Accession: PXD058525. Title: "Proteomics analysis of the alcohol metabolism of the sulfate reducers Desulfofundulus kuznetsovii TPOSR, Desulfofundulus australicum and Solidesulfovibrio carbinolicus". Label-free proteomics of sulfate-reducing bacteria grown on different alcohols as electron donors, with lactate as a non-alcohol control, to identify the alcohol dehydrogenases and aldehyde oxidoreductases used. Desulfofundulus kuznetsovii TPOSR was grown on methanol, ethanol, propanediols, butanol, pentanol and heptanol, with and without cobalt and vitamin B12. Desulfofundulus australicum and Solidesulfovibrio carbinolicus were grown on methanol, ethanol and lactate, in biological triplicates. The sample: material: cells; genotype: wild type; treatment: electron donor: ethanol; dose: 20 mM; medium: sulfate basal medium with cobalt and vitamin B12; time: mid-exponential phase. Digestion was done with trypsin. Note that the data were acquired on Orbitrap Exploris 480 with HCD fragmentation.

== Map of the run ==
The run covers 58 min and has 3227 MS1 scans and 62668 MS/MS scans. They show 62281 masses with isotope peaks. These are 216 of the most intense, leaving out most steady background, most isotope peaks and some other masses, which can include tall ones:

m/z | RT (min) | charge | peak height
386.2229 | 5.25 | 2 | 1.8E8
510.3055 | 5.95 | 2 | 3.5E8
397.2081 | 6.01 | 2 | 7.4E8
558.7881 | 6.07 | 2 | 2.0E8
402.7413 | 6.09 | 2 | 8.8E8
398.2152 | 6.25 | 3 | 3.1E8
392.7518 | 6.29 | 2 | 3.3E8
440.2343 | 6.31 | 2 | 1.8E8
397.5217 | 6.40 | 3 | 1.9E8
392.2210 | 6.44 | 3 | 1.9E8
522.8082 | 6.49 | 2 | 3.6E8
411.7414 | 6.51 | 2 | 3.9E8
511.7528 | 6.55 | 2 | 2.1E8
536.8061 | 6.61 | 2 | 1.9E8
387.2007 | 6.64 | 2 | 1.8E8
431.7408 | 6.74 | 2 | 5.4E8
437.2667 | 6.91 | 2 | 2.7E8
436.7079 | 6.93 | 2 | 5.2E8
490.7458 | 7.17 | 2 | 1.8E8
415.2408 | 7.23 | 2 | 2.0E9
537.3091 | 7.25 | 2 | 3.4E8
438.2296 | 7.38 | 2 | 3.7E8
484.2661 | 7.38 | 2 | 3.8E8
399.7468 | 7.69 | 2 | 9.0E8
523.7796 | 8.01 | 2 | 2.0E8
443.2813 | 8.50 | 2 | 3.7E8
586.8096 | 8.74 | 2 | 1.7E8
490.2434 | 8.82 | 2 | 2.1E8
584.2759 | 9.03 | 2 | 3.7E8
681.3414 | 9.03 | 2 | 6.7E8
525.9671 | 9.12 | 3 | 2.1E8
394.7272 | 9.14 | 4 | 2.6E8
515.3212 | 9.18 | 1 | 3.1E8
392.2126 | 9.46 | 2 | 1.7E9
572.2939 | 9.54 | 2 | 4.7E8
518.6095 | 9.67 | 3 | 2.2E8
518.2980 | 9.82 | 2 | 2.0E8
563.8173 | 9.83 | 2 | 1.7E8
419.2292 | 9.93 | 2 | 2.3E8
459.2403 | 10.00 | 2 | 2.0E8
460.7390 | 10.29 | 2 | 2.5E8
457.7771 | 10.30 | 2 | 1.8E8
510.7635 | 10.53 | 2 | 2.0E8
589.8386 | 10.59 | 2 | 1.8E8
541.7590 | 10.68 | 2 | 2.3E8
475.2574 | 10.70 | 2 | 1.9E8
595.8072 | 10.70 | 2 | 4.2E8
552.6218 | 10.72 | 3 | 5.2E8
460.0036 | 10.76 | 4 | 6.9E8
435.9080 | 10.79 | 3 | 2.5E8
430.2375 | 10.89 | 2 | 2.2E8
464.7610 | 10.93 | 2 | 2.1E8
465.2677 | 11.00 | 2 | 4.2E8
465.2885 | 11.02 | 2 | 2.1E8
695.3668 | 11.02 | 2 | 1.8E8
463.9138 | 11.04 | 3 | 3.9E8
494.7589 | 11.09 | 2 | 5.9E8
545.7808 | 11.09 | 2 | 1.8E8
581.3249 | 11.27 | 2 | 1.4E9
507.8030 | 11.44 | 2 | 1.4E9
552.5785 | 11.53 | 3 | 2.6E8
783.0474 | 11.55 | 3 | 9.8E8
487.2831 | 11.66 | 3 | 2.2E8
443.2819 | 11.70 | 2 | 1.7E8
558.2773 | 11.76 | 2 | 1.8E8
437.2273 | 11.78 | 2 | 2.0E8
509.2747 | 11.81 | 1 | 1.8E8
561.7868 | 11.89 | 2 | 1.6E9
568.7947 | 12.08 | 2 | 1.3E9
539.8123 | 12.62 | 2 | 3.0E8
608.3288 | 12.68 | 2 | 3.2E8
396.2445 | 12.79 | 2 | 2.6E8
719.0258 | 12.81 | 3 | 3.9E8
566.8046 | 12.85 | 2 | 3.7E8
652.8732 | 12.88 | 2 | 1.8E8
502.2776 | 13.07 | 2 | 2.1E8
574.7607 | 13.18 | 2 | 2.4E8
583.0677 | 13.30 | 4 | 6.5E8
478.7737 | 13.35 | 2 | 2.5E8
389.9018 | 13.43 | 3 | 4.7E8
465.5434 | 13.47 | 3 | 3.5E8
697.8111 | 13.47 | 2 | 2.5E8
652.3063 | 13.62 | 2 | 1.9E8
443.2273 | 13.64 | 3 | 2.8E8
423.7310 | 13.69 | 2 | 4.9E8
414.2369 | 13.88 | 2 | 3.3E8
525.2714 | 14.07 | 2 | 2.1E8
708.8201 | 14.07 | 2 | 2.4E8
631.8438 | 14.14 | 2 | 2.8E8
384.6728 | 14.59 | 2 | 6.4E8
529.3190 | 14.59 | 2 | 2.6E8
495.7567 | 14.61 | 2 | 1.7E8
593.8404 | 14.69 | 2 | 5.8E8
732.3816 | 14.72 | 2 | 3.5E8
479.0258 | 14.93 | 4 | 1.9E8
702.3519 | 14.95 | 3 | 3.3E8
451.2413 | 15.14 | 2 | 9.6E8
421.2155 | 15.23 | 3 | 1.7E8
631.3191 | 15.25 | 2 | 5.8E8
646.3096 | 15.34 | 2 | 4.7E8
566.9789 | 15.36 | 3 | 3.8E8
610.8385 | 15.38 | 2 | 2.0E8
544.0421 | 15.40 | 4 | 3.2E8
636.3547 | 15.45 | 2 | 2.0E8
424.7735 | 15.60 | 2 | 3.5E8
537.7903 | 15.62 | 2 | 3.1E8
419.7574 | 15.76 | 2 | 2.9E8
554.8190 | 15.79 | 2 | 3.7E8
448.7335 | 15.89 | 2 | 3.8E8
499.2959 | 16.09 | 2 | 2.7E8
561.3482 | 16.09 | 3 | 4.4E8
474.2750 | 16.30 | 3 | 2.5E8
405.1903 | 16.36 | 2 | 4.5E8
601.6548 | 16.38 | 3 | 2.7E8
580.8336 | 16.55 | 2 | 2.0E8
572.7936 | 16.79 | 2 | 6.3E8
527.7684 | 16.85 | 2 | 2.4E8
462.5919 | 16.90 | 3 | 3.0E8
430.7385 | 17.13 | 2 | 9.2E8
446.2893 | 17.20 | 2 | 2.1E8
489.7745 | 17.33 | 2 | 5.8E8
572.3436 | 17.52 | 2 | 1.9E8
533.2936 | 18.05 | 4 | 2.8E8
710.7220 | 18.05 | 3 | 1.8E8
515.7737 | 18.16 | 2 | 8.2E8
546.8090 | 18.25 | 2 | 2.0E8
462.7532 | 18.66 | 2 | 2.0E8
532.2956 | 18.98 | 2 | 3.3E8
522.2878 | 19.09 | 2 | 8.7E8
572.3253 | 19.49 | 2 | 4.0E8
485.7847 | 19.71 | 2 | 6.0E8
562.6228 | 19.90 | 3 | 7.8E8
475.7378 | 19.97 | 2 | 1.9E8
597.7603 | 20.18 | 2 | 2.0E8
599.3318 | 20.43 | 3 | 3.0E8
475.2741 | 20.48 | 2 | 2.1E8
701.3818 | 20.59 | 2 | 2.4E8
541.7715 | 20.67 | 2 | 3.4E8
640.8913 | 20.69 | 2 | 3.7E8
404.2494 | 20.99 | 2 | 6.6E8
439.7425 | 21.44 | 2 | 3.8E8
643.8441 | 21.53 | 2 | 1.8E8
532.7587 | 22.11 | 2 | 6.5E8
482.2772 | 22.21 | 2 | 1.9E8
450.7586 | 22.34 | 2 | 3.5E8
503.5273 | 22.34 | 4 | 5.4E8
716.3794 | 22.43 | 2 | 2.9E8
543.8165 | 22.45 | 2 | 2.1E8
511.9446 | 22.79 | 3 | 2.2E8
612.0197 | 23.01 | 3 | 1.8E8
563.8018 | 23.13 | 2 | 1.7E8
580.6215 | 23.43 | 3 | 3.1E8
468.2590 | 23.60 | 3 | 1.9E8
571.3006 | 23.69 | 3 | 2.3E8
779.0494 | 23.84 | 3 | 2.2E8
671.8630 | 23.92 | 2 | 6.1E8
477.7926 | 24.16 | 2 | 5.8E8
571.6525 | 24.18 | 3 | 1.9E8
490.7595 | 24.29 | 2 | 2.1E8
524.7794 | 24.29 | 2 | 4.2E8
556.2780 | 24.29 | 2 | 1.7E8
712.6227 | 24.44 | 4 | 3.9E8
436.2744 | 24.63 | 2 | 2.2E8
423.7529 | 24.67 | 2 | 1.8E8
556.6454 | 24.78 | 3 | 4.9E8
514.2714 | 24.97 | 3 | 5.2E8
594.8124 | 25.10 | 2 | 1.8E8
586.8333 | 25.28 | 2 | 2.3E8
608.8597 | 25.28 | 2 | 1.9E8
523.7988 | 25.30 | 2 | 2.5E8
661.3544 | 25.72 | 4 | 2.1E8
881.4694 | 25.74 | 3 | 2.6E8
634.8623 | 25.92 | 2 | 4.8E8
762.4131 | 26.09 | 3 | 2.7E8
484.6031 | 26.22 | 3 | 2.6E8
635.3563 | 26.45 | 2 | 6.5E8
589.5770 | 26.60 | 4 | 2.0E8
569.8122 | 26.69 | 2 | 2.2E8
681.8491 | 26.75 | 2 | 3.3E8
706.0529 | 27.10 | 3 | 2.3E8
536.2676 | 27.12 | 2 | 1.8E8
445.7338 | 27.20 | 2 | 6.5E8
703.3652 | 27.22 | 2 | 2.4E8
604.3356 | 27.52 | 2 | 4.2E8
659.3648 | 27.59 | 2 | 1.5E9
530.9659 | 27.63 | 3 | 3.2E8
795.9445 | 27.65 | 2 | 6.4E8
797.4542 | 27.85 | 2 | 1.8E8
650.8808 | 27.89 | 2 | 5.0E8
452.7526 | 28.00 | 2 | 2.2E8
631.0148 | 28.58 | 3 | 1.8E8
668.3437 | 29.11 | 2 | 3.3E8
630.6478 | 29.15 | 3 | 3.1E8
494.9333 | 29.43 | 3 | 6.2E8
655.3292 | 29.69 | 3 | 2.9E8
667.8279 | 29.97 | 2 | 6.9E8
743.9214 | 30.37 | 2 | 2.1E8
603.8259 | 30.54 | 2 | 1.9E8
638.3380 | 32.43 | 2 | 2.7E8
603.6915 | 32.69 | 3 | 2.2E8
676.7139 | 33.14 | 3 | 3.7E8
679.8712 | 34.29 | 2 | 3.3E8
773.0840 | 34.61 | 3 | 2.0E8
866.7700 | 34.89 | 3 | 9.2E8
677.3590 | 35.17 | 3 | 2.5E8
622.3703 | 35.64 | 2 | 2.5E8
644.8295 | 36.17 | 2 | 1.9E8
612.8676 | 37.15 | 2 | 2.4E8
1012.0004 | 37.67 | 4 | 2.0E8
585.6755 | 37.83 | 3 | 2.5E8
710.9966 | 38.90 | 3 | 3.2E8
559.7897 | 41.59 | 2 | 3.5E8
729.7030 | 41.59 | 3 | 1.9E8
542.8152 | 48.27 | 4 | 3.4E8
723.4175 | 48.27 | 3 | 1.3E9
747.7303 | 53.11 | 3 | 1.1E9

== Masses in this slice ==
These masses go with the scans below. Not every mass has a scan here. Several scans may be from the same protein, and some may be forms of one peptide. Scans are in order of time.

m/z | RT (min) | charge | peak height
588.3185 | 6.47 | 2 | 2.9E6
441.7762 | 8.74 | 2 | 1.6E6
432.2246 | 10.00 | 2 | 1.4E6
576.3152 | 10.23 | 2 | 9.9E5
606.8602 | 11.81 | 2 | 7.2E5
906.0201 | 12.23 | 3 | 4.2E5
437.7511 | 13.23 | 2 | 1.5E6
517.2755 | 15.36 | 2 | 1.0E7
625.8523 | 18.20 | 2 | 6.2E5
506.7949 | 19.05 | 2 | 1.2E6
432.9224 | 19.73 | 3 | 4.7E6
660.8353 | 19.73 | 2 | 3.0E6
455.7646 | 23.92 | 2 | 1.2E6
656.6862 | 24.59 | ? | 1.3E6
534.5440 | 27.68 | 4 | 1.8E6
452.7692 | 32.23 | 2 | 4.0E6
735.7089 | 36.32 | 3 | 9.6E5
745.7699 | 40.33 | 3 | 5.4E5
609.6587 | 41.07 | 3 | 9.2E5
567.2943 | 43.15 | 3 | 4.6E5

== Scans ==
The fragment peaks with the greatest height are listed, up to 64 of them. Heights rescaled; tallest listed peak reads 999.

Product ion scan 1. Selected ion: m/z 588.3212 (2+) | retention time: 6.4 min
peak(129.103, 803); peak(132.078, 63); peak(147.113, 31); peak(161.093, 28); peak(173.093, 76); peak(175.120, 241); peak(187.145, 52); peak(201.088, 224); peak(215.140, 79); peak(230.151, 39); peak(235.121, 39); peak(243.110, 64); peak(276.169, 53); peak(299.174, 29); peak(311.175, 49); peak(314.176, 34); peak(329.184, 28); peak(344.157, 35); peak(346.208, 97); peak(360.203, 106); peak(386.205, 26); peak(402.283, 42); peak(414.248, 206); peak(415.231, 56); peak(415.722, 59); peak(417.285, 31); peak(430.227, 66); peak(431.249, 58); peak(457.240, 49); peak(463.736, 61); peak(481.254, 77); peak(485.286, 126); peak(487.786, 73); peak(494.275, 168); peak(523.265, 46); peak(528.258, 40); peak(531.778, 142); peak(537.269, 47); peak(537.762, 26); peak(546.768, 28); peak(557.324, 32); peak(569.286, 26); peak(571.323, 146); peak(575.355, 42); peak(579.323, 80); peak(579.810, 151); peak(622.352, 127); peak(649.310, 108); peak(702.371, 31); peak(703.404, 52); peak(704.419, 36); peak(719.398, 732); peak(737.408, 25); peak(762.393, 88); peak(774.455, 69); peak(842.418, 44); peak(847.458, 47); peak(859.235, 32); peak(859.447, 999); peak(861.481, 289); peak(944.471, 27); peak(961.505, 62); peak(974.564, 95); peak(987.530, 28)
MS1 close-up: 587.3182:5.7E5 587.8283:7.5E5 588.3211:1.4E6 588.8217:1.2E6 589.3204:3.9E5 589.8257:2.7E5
Suggested sequence: LTNQPHAPAAR - high
Fragment annotation:
859.447,b8
719.398,y7
175.120,y1
414.248,y4
579.810,p-NH3^2+
531.778,y10^2+
622.352,y6
485.286,y5
360.203,y7^2+
762.393,b7
215.140,b2
481.254,y9^2+
430.227,b8^2+
243.110,int NQ
961.505,y9
415.722,y8-NH3^2+
187.145,a2
311.175,b3-H2O
457.240,b4
537.269,b5-NH3
847.458,y8
523.265,y10-NH3^2+
842.418,b8-NH3
235.121,int PH
344.157,int TNQ
702.371,y7-NH3
329.184,b3
944.471,y9-NH3

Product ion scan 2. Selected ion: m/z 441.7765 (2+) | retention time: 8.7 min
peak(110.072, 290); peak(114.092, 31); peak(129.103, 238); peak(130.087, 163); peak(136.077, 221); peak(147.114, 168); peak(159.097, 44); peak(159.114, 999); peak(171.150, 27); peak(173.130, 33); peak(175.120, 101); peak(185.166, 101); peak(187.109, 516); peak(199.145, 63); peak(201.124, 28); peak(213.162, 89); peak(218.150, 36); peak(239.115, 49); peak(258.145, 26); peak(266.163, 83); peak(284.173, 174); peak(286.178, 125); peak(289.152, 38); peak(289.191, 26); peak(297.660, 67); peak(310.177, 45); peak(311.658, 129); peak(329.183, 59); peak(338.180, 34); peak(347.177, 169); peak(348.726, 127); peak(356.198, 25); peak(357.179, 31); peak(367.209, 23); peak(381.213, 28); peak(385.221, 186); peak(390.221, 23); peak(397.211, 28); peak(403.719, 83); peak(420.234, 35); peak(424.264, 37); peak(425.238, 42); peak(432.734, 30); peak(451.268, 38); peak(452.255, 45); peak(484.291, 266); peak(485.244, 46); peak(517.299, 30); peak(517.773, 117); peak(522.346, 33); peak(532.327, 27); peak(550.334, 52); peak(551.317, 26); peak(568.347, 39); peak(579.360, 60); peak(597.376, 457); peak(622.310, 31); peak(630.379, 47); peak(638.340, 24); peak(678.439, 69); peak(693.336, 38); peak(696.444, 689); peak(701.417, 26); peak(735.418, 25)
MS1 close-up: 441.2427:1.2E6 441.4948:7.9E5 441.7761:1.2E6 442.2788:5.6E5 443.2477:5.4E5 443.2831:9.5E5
Suggested sequence: SVVLVTHK - high
Fragment annotation:
159.114,a2
696.444,y6
187.109,b2
597.376,y5
110.072,immonium H
484.291,y4
129.103,y1-H2O
385.221,y3
284.173,y2
147.114,y1
130.087,y1-NH3
348.726,y6^2+
286.178,b3
185.166,int VL-CO
213.162,int VL
266.163,y2-H2O
678.439,y6-H2O
199.145,int VV
579.360,y5-H2O
239.115,int TH
451.268,int LVTH
173.130,int VT-CO
201.124,int VT
171.150,int VV-CO
367.209,y3-H2O

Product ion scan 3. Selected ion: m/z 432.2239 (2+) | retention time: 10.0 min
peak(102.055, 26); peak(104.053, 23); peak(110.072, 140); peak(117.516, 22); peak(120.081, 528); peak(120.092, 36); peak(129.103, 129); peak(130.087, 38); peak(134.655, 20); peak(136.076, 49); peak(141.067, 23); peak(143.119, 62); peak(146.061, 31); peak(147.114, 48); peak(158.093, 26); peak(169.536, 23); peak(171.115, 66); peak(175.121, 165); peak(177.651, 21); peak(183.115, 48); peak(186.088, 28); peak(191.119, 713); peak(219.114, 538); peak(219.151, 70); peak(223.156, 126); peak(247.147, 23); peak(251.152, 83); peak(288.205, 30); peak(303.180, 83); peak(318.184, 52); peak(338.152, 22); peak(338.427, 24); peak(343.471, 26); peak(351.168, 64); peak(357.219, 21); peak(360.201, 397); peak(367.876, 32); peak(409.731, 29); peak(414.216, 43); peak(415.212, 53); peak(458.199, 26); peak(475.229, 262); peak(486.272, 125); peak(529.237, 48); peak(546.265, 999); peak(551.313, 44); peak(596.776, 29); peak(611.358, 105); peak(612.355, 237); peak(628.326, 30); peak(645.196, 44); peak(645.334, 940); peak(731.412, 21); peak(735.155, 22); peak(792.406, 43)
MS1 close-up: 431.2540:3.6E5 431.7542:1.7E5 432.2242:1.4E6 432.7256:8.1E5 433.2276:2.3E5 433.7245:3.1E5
Suggested sequence: AFVADGQR - high
Fragment annotation:
546.265,y5
645.334,y6
191.119,a2
219.114,b2
120.081,immonium F
360.201,y3
475.229,y4
175.121,y1
303.180,y2
219.151,int FV-CO
171.115,int VA
143.119,int VA-CO
318.184,b3
529.237,y5-NH3
792.406,y7
186.088,int GQ
458.199,y4-NH3
158.093,y1-NH3
247.147,int FV

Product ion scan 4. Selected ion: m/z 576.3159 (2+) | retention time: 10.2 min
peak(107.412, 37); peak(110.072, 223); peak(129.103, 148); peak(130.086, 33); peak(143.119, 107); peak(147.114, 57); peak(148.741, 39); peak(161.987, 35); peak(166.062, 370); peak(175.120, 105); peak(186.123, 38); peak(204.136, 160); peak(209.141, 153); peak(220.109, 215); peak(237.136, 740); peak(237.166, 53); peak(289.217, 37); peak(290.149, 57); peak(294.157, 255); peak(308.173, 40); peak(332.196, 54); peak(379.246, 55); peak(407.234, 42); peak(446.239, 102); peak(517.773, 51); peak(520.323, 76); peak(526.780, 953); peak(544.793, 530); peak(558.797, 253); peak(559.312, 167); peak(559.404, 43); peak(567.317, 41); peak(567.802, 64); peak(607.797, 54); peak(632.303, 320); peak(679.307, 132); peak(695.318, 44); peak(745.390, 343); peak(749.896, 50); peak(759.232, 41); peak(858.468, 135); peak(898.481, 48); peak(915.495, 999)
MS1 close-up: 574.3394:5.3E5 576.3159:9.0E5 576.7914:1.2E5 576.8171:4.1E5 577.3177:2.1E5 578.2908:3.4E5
Suggested sequence: VHGILGENGAGK - high
Fragment annotation:
915.495,y10
526.780,y11^2+
237.136,b2
745.390,y8
632.303,y7
294.157,b3
110.072,immonium H
204.136,y2
209.141,a2
129.103,y1-H2O
858.468,y9
446.239,y5
520.323,b5
567.802,p-NH3^2+
147.114,y1
332.196,y4
517.773,y11-H2O^2+
567.317,p-H2O^2+
308.173,int HGI
186.123,y2-H2O
130.086,y1-NH3

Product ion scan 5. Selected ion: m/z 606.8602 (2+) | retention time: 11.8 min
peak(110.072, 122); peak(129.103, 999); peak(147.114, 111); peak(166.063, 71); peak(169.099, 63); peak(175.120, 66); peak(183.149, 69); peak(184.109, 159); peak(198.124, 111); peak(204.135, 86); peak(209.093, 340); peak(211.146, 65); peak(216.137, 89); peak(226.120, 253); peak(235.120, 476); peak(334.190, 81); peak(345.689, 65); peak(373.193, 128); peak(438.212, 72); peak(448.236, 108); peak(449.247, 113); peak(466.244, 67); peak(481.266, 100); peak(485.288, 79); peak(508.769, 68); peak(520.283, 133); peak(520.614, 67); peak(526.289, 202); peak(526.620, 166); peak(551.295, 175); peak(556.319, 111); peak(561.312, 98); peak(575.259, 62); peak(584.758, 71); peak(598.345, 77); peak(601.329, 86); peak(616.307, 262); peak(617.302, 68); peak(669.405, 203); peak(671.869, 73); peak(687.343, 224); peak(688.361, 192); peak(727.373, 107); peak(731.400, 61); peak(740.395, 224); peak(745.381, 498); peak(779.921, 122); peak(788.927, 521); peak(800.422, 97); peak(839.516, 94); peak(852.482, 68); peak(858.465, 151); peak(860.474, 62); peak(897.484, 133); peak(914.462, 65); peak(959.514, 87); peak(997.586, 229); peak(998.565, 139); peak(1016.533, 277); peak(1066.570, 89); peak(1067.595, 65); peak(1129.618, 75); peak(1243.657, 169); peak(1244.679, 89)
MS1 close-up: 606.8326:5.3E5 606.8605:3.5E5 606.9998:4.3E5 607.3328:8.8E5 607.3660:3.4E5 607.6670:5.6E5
Suggested sequence: no reliable match

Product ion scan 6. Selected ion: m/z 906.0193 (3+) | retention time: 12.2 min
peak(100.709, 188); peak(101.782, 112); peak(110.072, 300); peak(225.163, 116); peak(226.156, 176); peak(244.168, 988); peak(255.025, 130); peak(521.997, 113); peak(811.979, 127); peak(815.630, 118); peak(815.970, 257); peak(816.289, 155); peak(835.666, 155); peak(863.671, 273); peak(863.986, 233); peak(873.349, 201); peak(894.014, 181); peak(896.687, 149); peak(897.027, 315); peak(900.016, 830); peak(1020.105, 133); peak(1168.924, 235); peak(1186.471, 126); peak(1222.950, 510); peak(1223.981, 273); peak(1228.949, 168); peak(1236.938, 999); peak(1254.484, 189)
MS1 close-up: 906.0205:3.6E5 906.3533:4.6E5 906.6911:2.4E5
Suggested sequence: not identified

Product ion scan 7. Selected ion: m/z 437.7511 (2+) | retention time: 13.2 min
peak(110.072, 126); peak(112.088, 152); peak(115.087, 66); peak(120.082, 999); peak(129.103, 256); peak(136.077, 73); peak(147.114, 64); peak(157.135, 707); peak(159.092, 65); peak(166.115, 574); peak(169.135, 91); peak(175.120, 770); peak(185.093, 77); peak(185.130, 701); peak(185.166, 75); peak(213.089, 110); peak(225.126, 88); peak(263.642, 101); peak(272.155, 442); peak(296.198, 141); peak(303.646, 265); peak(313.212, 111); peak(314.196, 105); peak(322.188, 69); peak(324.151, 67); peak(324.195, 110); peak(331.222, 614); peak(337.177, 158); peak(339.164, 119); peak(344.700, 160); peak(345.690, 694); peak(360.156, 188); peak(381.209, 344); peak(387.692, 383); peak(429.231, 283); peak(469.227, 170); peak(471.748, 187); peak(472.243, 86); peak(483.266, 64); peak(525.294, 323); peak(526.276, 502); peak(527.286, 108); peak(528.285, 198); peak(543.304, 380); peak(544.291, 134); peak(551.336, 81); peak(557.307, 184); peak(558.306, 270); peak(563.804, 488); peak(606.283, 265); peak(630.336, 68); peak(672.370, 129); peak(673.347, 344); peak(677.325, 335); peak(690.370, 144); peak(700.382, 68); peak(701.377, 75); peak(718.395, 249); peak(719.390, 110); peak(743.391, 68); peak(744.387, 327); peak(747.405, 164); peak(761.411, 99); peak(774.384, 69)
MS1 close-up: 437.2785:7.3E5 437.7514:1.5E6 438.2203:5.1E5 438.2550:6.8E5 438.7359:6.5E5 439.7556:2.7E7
Suggested sequence: LAFPDRR - medium
Fragment annotation:
120.082,immonium F
175.120,y1
157.135,a2
185.130,b2
345.690,y5^2+
331.222,y2
272.155,y4^2+
543.304,y4
381.209,y6^2+
673.347,y5-NH3
744.387,y6-NH3
525.294,y4-H2O
360.156,int FPD
337.177,y5-NH3^2+
112.088,immonium R-NH3
690.370,y5
313.212,y2-H2O
213.089,int PD
314.196,y2-NH3
263.642,y4-NH3^2+
761.411,y6
185.093,int PD-CO
700.382,b6

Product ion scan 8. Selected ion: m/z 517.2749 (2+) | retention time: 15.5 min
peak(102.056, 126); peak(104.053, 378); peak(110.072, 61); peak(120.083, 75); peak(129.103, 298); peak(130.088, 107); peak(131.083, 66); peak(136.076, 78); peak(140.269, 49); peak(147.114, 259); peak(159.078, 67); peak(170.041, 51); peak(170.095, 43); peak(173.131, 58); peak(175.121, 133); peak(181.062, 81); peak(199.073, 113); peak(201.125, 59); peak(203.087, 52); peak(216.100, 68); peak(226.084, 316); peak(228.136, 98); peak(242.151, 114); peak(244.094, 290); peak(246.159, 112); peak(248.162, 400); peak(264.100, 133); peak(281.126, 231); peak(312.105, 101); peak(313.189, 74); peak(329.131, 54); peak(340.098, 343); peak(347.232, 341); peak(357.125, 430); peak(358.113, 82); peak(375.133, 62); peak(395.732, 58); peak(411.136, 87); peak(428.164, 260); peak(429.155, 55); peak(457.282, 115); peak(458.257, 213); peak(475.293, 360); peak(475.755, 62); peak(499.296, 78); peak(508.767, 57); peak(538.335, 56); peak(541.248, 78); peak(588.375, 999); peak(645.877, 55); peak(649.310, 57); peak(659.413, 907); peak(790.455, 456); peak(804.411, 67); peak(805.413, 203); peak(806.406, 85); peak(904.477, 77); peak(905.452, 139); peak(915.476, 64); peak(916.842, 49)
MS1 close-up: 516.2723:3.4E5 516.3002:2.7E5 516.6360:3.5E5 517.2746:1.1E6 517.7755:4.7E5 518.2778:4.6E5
Suggested sequence: ENMALQVTK - high
Fragment annotation:
588.375,y5
659.413,y6
790.455,y7
357.125,b3-H2O
248.162,y2
104.053,immonium M
475.293,y4
347.232,y3
226.084,b2-H2O
129.103,y1-H2O
244.094,b2
428.164,b4-H2O
147.114,y1
102.056,a1
457.282,y4-H2O
242.151,int LQ
130.088,y1-NH3
228.136,int QV
358.113,b3-NH3
541.248,b5-H2O
313.189,int ALQ
216.100,a2
375.133,b3
201.125,int VT
395.732,y7^2+
173.131,int VT-CO
508.767,p-NH3^2+
203.087,int MA

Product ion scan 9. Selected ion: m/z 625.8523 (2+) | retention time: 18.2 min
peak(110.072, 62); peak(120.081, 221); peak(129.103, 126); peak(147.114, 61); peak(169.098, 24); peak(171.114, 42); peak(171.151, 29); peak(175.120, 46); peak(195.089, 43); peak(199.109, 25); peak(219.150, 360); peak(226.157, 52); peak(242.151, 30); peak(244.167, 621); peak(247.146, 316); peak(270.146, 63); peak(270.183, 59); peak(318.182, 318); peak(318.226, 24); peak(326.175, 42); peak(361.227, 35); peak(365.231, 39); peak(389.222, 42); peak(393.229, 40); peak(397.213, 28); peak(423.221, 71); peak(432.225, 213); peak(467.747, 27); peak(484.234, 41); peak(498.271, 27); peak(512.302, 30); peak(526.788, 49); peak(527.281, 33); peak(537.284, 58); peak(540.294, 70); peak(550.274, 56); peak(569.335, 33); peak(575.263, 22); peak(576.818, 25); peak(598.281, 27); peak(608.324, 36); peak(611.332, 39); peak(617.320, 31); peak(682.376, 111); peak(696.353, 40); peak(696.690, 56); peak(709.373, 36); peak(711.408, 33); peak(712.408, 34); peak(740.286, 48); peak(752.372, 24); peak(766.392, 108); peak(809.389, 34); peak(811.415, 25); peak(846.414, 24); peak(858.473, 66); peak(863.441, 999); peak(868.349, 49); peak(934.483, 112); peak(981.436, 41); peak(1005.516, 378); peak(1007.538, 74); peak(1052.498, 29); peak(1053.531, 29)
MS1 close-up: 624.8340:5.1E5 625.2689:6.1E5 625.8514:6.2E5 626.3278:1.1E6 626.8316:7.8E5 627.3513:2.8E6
Suggested sequence: VVGHFAAPLDPK - high
Fragment annotation:
244.167,y2
120.081,immonium F
129.103,y1-H2O
682.376,b7
1007.538,b10
540.294,b5
858.473,y8
110.072,immonium H
147.114,y1
226.157,y2-H2O
526.788,y10^2+
326.175,int PLD
393.229,b4
365.231,a4
611.332,b6
711.408,y7
569.335,y5
512.302,a5
171.151,a2
397.213,int APLD
498.271,y9^2+

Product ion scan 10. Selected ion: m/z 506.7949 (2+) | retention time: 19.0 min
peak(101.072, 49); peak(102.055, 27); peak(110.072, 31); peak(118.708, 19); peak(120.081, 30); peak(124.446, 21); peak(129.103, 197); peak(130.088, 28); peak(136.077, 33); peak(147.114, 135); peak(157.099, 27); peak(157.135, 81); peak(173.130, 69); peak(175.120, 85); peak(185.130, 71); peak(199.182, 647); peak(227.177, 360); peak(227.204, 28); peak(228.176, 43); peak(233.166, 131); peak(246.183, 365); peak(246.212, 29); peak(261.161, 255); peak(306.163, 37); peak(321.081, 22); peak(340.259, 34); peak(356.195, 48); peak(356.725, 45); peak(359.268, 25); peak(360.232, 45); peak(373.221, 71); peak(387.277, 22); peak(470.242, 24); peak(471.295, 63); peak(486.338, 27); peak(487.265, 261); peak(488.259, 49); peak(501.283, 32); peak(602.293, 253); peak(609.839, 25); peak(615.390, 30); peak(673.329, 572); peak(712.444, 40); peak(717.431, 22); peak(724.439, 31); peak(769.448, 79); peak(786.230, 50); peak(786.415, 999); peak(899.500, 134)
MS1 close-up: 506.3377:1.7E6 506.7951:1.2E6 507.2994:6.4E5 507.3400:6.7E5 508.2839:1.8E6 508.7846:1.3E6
Suggested sequence: LLLADNPTR - high
Fragment annotation:
786.415,y7
199.182,a2
673.329,y6
227.177,b2
487.265,y4
602.293,y5
899.500,y8
175.120,y1
157.135,int LA-CO
185.130,int LA
373.221,y3
356.195,y3-NH3
340.259,b3
470.242,y4-NH3

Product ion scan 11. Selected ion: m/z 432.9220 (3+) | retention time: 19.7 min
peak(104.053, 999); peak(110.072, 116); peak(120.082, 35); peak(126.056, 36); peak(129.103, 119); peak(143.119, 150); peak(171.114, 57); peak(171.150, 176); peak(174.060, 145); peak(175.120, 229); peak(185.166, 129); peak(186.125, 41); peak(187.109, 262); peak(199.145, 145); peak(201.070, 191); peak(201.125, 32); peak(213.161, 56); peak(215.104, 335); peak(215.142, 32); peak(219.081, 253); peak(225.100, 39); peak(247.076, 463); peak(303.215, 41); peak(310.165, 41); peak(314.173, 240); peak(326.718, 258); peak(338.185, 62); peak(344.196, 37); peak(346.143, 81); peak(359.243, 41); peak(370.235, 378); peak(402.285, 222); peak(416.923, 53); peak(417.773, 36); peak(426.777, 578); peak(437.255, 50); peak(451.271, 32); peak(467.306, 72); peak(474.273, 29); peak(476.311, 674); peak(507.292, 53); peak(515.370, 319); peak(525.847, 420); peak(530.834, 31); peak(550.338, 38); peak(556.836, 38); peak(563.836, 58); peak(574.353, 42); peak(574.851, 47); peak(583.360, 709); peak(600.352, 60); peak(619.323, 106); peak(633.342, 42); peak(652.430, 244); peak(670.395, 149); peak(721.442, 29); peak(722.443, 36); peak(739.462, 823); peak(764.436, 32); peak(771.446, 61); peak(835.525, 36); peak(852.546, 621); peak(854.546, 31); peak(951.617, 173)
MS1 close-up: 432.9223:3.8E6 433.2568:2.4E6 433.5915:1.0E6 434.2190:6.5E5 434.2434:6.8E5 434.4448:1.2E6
Suggested sequence: MDVVLSHIVKR - high
Fragment annotation:
104.053,immonium M
739.462,y6
583.360,y10^2+
476.311,y8^2+
852.546,y7
426.777,y7^2+
247.076,b2
525.847,y9^2+
370.235,y6^2+
215.104,int DV
515.370,y4
187.109,int DV-CO
326.718,y5^2+
219.081,a2
652.430,y5
314.173,int DVV
175.120,y1
402.285,y3
171.150,int VV-CO
951.617,y8
199.145,int VV
185.166,int VL-CO
110.072,immonium H
346.143,b3
467.306,y8-H2O^2+
338.185,int LSH
213.161,int VL
437.255,int VLSH
574.851,y10-NH3^2+
574.353,y10-H2O^2+
303.215,y2
225.100,int SH
417.773,y7-H2O^2+
722.443,y6-NH3
835.525,y7-NH3
451.271,int LSHI
201.125,int LS

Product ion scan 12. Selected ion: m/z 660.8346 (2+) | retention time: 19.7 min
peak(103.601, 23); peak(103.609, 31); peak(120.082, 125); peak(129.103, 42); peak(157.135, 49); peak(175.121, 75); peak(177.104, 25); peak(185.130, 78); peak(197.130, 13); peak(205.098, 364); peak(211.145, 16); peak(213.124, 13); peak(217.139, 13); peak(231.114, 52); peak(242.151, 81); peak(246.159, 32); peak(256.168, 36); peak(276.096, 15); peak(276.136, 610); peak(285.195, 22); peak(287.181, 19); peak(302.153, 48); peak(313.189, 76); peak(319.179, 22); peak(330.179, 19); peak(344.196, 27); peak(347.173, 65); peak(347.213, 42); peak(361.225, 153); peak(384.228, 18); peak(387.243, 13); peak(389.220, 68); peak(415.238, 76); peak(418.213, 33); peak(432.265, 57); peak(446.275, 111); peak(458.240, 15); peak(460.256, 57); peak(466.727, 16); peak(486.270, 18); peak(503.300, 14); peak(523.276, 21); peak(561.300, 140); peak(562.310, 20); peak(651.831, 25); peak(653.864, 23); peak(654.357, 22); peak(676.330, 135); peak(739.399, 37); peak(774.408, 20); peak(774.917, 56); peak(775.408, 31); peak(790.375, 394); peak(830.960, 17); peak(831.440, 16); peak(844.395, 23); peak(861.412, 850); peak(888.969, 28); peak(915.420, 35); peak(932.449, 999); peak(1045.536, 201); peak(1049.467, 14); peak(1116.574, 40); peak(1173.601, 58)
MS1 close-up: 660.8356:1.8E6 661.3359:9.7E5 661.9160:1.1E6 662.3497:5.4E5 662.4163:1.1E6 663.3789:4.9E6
Suggested sequence: FGALAANDDVTAR - high
Fragment annotation:
932.449,y9
861.412,y8
276.136,b3
790.375,y7
205.098,b2
1045.536,y10
361.225,a4
561.300,y5
676.330,y6
120.082,immonium F
446.275,y4
242.151,int GAL
185.130,int AL
313.189,int GALA
175.121,y1
389.220,b4
1173.601,y12
460.256,b5
432.265,a5
157.135,int AL-CO
1116.574,y11
256.168,int ALA
915.420,y9-NH3
246.159,y2
177.104,a2
651.831,p-H2O^2+
844.395,y8-NH3
523.276,y10^2+
330.179,y3-NH3
466.727,y9^2+

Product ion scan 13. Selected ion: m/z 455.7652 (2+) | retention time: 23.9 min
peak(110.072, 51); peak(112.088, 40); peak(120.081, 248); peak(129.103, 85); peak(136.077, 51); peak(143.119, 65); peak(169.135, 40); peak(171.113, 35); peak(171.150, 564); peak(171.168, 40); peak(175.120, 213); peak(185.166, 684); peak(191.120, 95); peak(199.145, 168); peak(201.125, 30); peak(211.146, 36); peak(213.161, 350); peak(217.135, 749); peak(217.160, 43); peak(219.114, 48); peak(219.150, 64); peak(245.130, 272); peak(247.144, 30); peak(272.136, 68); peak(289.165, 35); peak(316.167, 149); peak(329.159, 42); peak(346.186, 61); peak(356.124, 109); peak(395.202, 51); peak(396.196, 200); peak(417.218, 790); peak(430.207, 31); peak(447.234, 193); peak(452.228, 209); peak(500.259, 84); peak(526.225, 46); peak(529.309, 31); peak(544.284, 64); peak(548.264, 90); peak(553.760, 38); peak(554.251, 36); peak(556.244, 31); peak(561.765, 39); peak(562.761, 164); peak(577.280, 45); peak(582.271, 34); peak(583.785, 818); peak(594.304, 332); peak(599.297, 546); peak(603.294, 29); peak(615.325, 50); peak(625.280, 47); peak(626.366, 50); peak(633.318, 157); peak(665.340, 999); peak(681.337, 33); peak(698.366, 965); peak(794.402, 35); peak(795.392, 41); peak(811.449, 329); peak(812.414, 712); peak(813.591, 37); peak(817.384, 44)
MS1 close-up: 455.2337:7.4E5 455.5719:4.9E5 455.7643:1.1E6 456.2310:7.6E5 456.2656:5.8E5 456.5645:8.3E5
Suggested sequence: VLVFYNR - high
Fragment annotation:
698.366,y5
185.166,a2
599.297,y4
213.161,b2
811.449,y6
120.081,immonium F
175.120,y1
452.228,y3
272.136,y2-NH3
136.077,immonium Y
112.088,immonium R-NH3
289.165,y2
582.271,y4-NH3
681.337,y5-NH3

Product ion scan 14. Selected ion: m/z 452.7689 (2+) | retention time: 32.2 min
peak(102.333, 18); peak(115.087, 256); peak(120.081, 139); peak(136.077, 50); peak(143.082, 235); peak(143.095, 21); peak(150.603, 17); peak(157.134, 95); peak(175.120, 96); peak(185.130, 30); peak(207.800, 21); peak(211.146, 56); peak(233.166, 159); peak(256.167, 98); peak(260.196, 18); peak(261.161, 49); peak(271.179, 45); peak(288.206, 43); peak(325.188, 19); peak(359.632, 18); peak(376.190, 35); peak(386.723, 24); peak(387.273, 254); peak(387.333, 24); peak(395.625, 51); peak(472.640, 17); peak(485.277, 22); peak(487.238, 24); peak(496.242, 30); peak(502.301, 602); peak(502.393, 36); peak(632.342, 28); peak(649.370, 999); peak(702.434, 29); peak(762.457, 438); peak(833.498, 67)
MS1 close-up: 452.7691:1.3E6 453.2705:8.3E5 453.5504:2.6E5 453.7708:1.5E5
Suggested sequence: AALFDVLR - high
Fragment annotation:
649.370,y5
502.301,y4
762.457,y6
115.087,a2
387.273,y3
143.082,b2
233.166,int LF-CO
120.081,immonium F
256.167,b3
175.120,y1
157.134,int AL-CO
833.498,y7
261.161,int LF
271.179,y2-NH3
288.206,y2
376.190,int LFD
185.130,int AL
632.342,y5-NH3
485.277,y4-NH3
325.188,y5^2+

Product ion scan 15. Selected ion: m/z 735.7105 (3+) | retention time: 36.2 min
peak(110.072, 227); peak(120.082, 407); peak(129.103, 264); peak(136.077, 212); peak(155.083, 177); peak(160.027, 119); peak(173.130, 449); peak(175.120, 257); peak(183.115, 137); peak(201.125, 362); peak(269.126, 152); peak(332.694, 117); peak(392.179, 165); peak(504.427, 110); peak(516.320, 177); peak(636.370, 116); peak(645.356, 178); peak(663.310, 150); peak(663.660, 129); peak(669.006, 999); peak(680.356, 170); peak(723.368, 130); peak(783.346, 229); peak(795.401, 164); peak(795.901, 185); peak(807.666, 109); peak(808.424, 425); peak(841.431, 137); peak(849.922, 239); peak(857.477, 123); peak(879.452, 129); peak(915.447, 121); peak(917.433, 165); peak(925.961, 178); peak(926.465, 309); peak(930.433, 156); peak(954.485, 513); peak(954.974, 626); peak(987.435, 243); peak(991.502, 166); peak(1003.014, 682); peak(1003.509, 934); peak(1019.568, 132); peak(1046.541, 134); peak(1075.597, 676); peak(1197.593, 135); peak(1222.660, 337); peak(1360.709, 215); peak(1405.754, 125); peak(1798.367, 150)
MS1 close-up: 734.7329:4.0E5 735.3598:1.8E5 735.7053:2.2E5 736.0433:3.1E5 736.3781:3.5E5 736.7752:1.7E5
Suggested sequence: ISPGNFTEHFGPIYEEVLR - high
Fragment annotation:
669.006,y17^3+
1003.509,y17^2+ 13C
1003.014,y17^2+
1075.597,y9
954.485,y16^2+
173.130,a2
808.424,y6
120.082,immonium F
201.125,b2
1222.660,y10
926.465,y15^2+ 13C
175.120,y1
110.072,immonium H
136.077,immonium Y
795.901,y13^2+ 13C
645.356,y5
925.961,y15^2+
516.320,y4
155.083,int PG
680.356,y11^2+
917.433,y15-NH3^2+
795.401,y13^2+
269.126,int PGN
183.115,b2-H2O

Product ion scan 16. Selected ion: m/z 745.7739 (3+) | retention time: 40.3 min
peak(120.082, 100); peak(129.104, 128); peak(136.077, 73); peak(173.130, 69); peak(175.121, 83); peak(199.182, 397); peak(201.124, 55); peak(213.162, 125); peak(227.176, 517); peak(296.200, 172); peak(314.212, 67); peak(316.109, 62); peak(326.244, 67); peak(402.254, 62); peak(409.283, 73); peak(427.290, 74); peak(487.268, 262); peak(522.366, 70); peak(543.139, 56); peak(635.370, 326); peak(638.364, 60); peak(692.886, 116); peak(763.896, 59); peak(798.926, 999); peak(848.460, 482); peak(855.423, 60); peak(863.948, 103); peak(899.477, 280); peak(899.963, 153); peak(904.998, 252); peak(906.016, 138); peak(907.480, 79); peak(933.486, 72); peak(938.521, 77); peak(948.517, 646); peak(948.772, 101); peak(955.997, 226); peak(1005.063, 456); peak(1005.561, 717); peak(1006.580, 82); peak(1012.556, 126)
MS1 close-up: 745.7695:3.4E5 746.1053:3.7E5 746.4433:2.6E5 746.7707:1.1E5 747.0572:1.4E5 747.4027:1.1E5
Relative to scan 10, this peptide measures about 1222.72 Da heavier. Recurring here: that scan's b2, y1 and y4.
Suggested sequence: LLLSLVPDDTRLLLADNPTR - fairly high
Fragment annotation:
798.926,y14^2+
1005.561,y18^2+ 13C
948.517,y17^2+
227.176,b2
848.460,y15^2+
1005.063,y18^2+
199.182,a2
635.370,y11^2+
487.268,y4
904.998,y16^2+
213.162,int LV
692.886,y12^2+
175.121,y1
427.290,b4
409.283,b4-H2O
522.366,b5-H2O
173.130,int LS-CO
201.124,int LS

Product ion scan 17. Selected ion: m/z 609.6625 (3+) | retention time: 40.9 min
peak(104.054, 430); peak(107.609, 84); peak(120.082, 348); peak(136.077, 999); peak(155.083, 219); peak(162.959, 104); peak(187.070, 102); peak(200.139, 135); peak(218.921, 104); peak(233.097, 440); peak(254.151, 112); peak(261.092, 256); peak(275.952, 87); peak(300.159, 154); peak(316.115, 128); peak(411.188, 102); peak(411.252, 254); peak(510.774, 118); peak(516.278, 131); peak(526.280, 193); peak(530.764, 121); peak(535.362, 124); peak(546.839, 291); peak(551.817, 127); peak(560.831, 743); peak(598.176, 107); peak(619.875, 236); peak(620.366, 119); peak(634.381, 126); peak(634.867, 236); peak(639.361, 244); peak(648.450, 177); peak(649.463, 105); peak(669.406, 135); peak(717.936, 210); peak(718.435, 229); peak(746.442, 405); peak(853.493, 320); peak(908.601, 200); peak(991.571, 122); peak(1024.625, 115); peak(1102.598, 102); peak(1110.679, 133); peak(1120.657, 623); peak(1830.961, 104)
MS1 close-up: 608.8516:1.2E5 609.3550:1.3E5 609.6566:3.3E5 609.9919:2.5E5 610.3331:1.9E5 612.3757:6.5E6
Suggested sequence: MEEGLFPGLTLLDHVR - fairly high
Fragment annotation:
560.831,y10^2+
1120.657,y10
233.097,a2
104.054,immonium M
120.082,immonium F
853.493,y7
261.092,b2
411.252,y3
639.361,y5
526.280,y4
300.159,int EGL
316.115,int EEG

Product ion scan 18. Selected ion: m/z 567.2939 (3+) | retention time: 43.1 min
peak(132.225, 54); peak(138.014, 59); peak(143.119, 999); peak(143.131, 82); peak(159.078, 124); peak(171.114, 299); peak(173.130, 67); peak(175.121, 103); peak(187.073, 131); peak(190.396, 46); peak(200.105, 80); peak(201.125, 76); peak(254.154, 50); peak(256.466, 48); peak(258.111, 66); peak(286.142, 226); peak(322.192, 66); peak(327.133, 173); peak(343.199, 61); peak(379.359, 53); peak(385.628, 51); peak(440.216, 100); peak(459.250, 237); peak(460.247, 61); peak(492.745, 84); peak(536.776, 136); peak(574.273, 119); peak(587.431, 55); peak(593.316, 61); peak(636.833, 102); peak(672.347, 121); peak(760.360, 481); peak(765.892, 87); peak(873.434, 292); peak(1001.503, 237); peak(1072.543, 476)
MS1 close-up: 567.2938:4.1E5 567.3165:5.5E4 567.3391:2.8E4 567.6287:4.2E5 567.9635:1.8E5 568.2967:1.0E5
Suggested sequence: GLDAASIAQIWDHFR - high
Fragment annotation:
143.119,a2
760.360,y5
1072.543,y8
171.114,b2
873.434,y6
459.250,y3
1001.503,y7
286.142,b3
536.776,y8^2+
187.073,int DA
159.078,int AS
672.347,y11^2+
574.273,y4
175.121,y1
636.833,y10^2+
492.745,y7-NH3^2+
200.105,int AQ
201.125,int SI
173.130,int SI-CO
322.192,y2
258.111,int DAA
593.316,y9^2+
343.199,int AASI

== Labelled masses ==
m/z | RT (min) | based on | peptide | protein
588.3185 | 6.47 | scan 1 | LTNQPHAPAAR | ABC transporter ATP-binding protein (A0A4P6HUK7)
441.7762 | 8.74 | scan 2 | SVVLVTHK | ABC transporter ATP-binding protein (A0A4P6HUK7)
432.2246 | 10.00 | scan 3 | AFVADGQR | ABC transporter ATP-binding protein (A0A4P6HUK7)
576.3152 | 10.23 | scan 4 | VHGILGENGAGK | ABC transporter ATP-binding protein (A0A4P6HUK7)
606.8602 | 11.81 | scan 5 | unknown | -
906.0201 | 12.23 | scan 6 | unknown | -
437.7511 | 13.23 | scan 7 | LAFPDRR (uncertain) | ABC transporter ATP-binding protein (A0A4P6HUK7), if the peptide is right
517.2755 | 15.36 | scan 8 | ENMALQVTK | Conjugal transfer protein TraB (A0A4P6HI38)
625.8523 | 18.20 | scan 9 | VVGHFAAPLDPK | ABC transporter ATP-binding protein (A0A4P6HUK7)
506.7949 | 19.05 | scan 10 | LLLADNPTR | ABC transporter ATP-binding protein (A0A4P6HUK7)
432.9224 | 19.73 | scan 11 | MDVVLSHIVKR | ABC transporter ATP-binding protein (A0A4P6HUK7)
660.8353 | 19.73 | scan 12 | FGALAANDDVTAR | ABC transporter ATP-binding protein (A0A4P6HUK7)
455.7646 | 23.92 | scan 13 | VLVFYNR | ABC transporter ATP-binding protein (A0A4P6HUK7)
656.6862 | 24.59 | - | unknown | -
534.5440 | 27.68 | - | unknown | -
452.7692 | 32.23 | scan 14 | AALFDVLR | ABC transporter ATP-binding protein (A0A4P6HUK7)
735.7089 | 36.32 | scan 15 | ISPGNFTEHFGPIYEEVLR | Conjugal transfer protein TraB (A0A4P6HI38)
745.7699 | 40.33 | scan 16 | LLLSLVPDDTRLLLADNPTR | ABC transporter ATP-binding protein (A0A4P6HUK7)
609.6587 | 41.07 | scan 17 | MEEGLFPGLTLLDHVR | ABC transporter ATP-binding protein (A0A4P6HUK7)
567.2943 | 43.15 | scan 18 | GLDAASIAQIWDHFR | ABC transporter ATP-binding protein (A0A4P6HUK7)

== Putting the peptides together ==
- Scans 1, 2, 3, 4, 9, 10, 11, 12, 13, 14, 16, 17 and 18: 13 peptides of ABC transporter ATP-binding protein (C3Y92_18820, A0A4P6HUK7, Solidesulfovibrio carbinolicus). These scans cover residues 1-24, 30-41, 171-194, 213-224, 337-352, 376-386, 395-429 and 455-461 of its 492 residues. Scan 7 may belong here too.
- Scans 8 and 15: 2 peptides of Conjugal transfer protein TraB (C3Y92_04095, A0A4P6HI38, Solidesulfovibrio carbinolicus). These scans cover residues 5-13 and 25-43 of its 69 residues.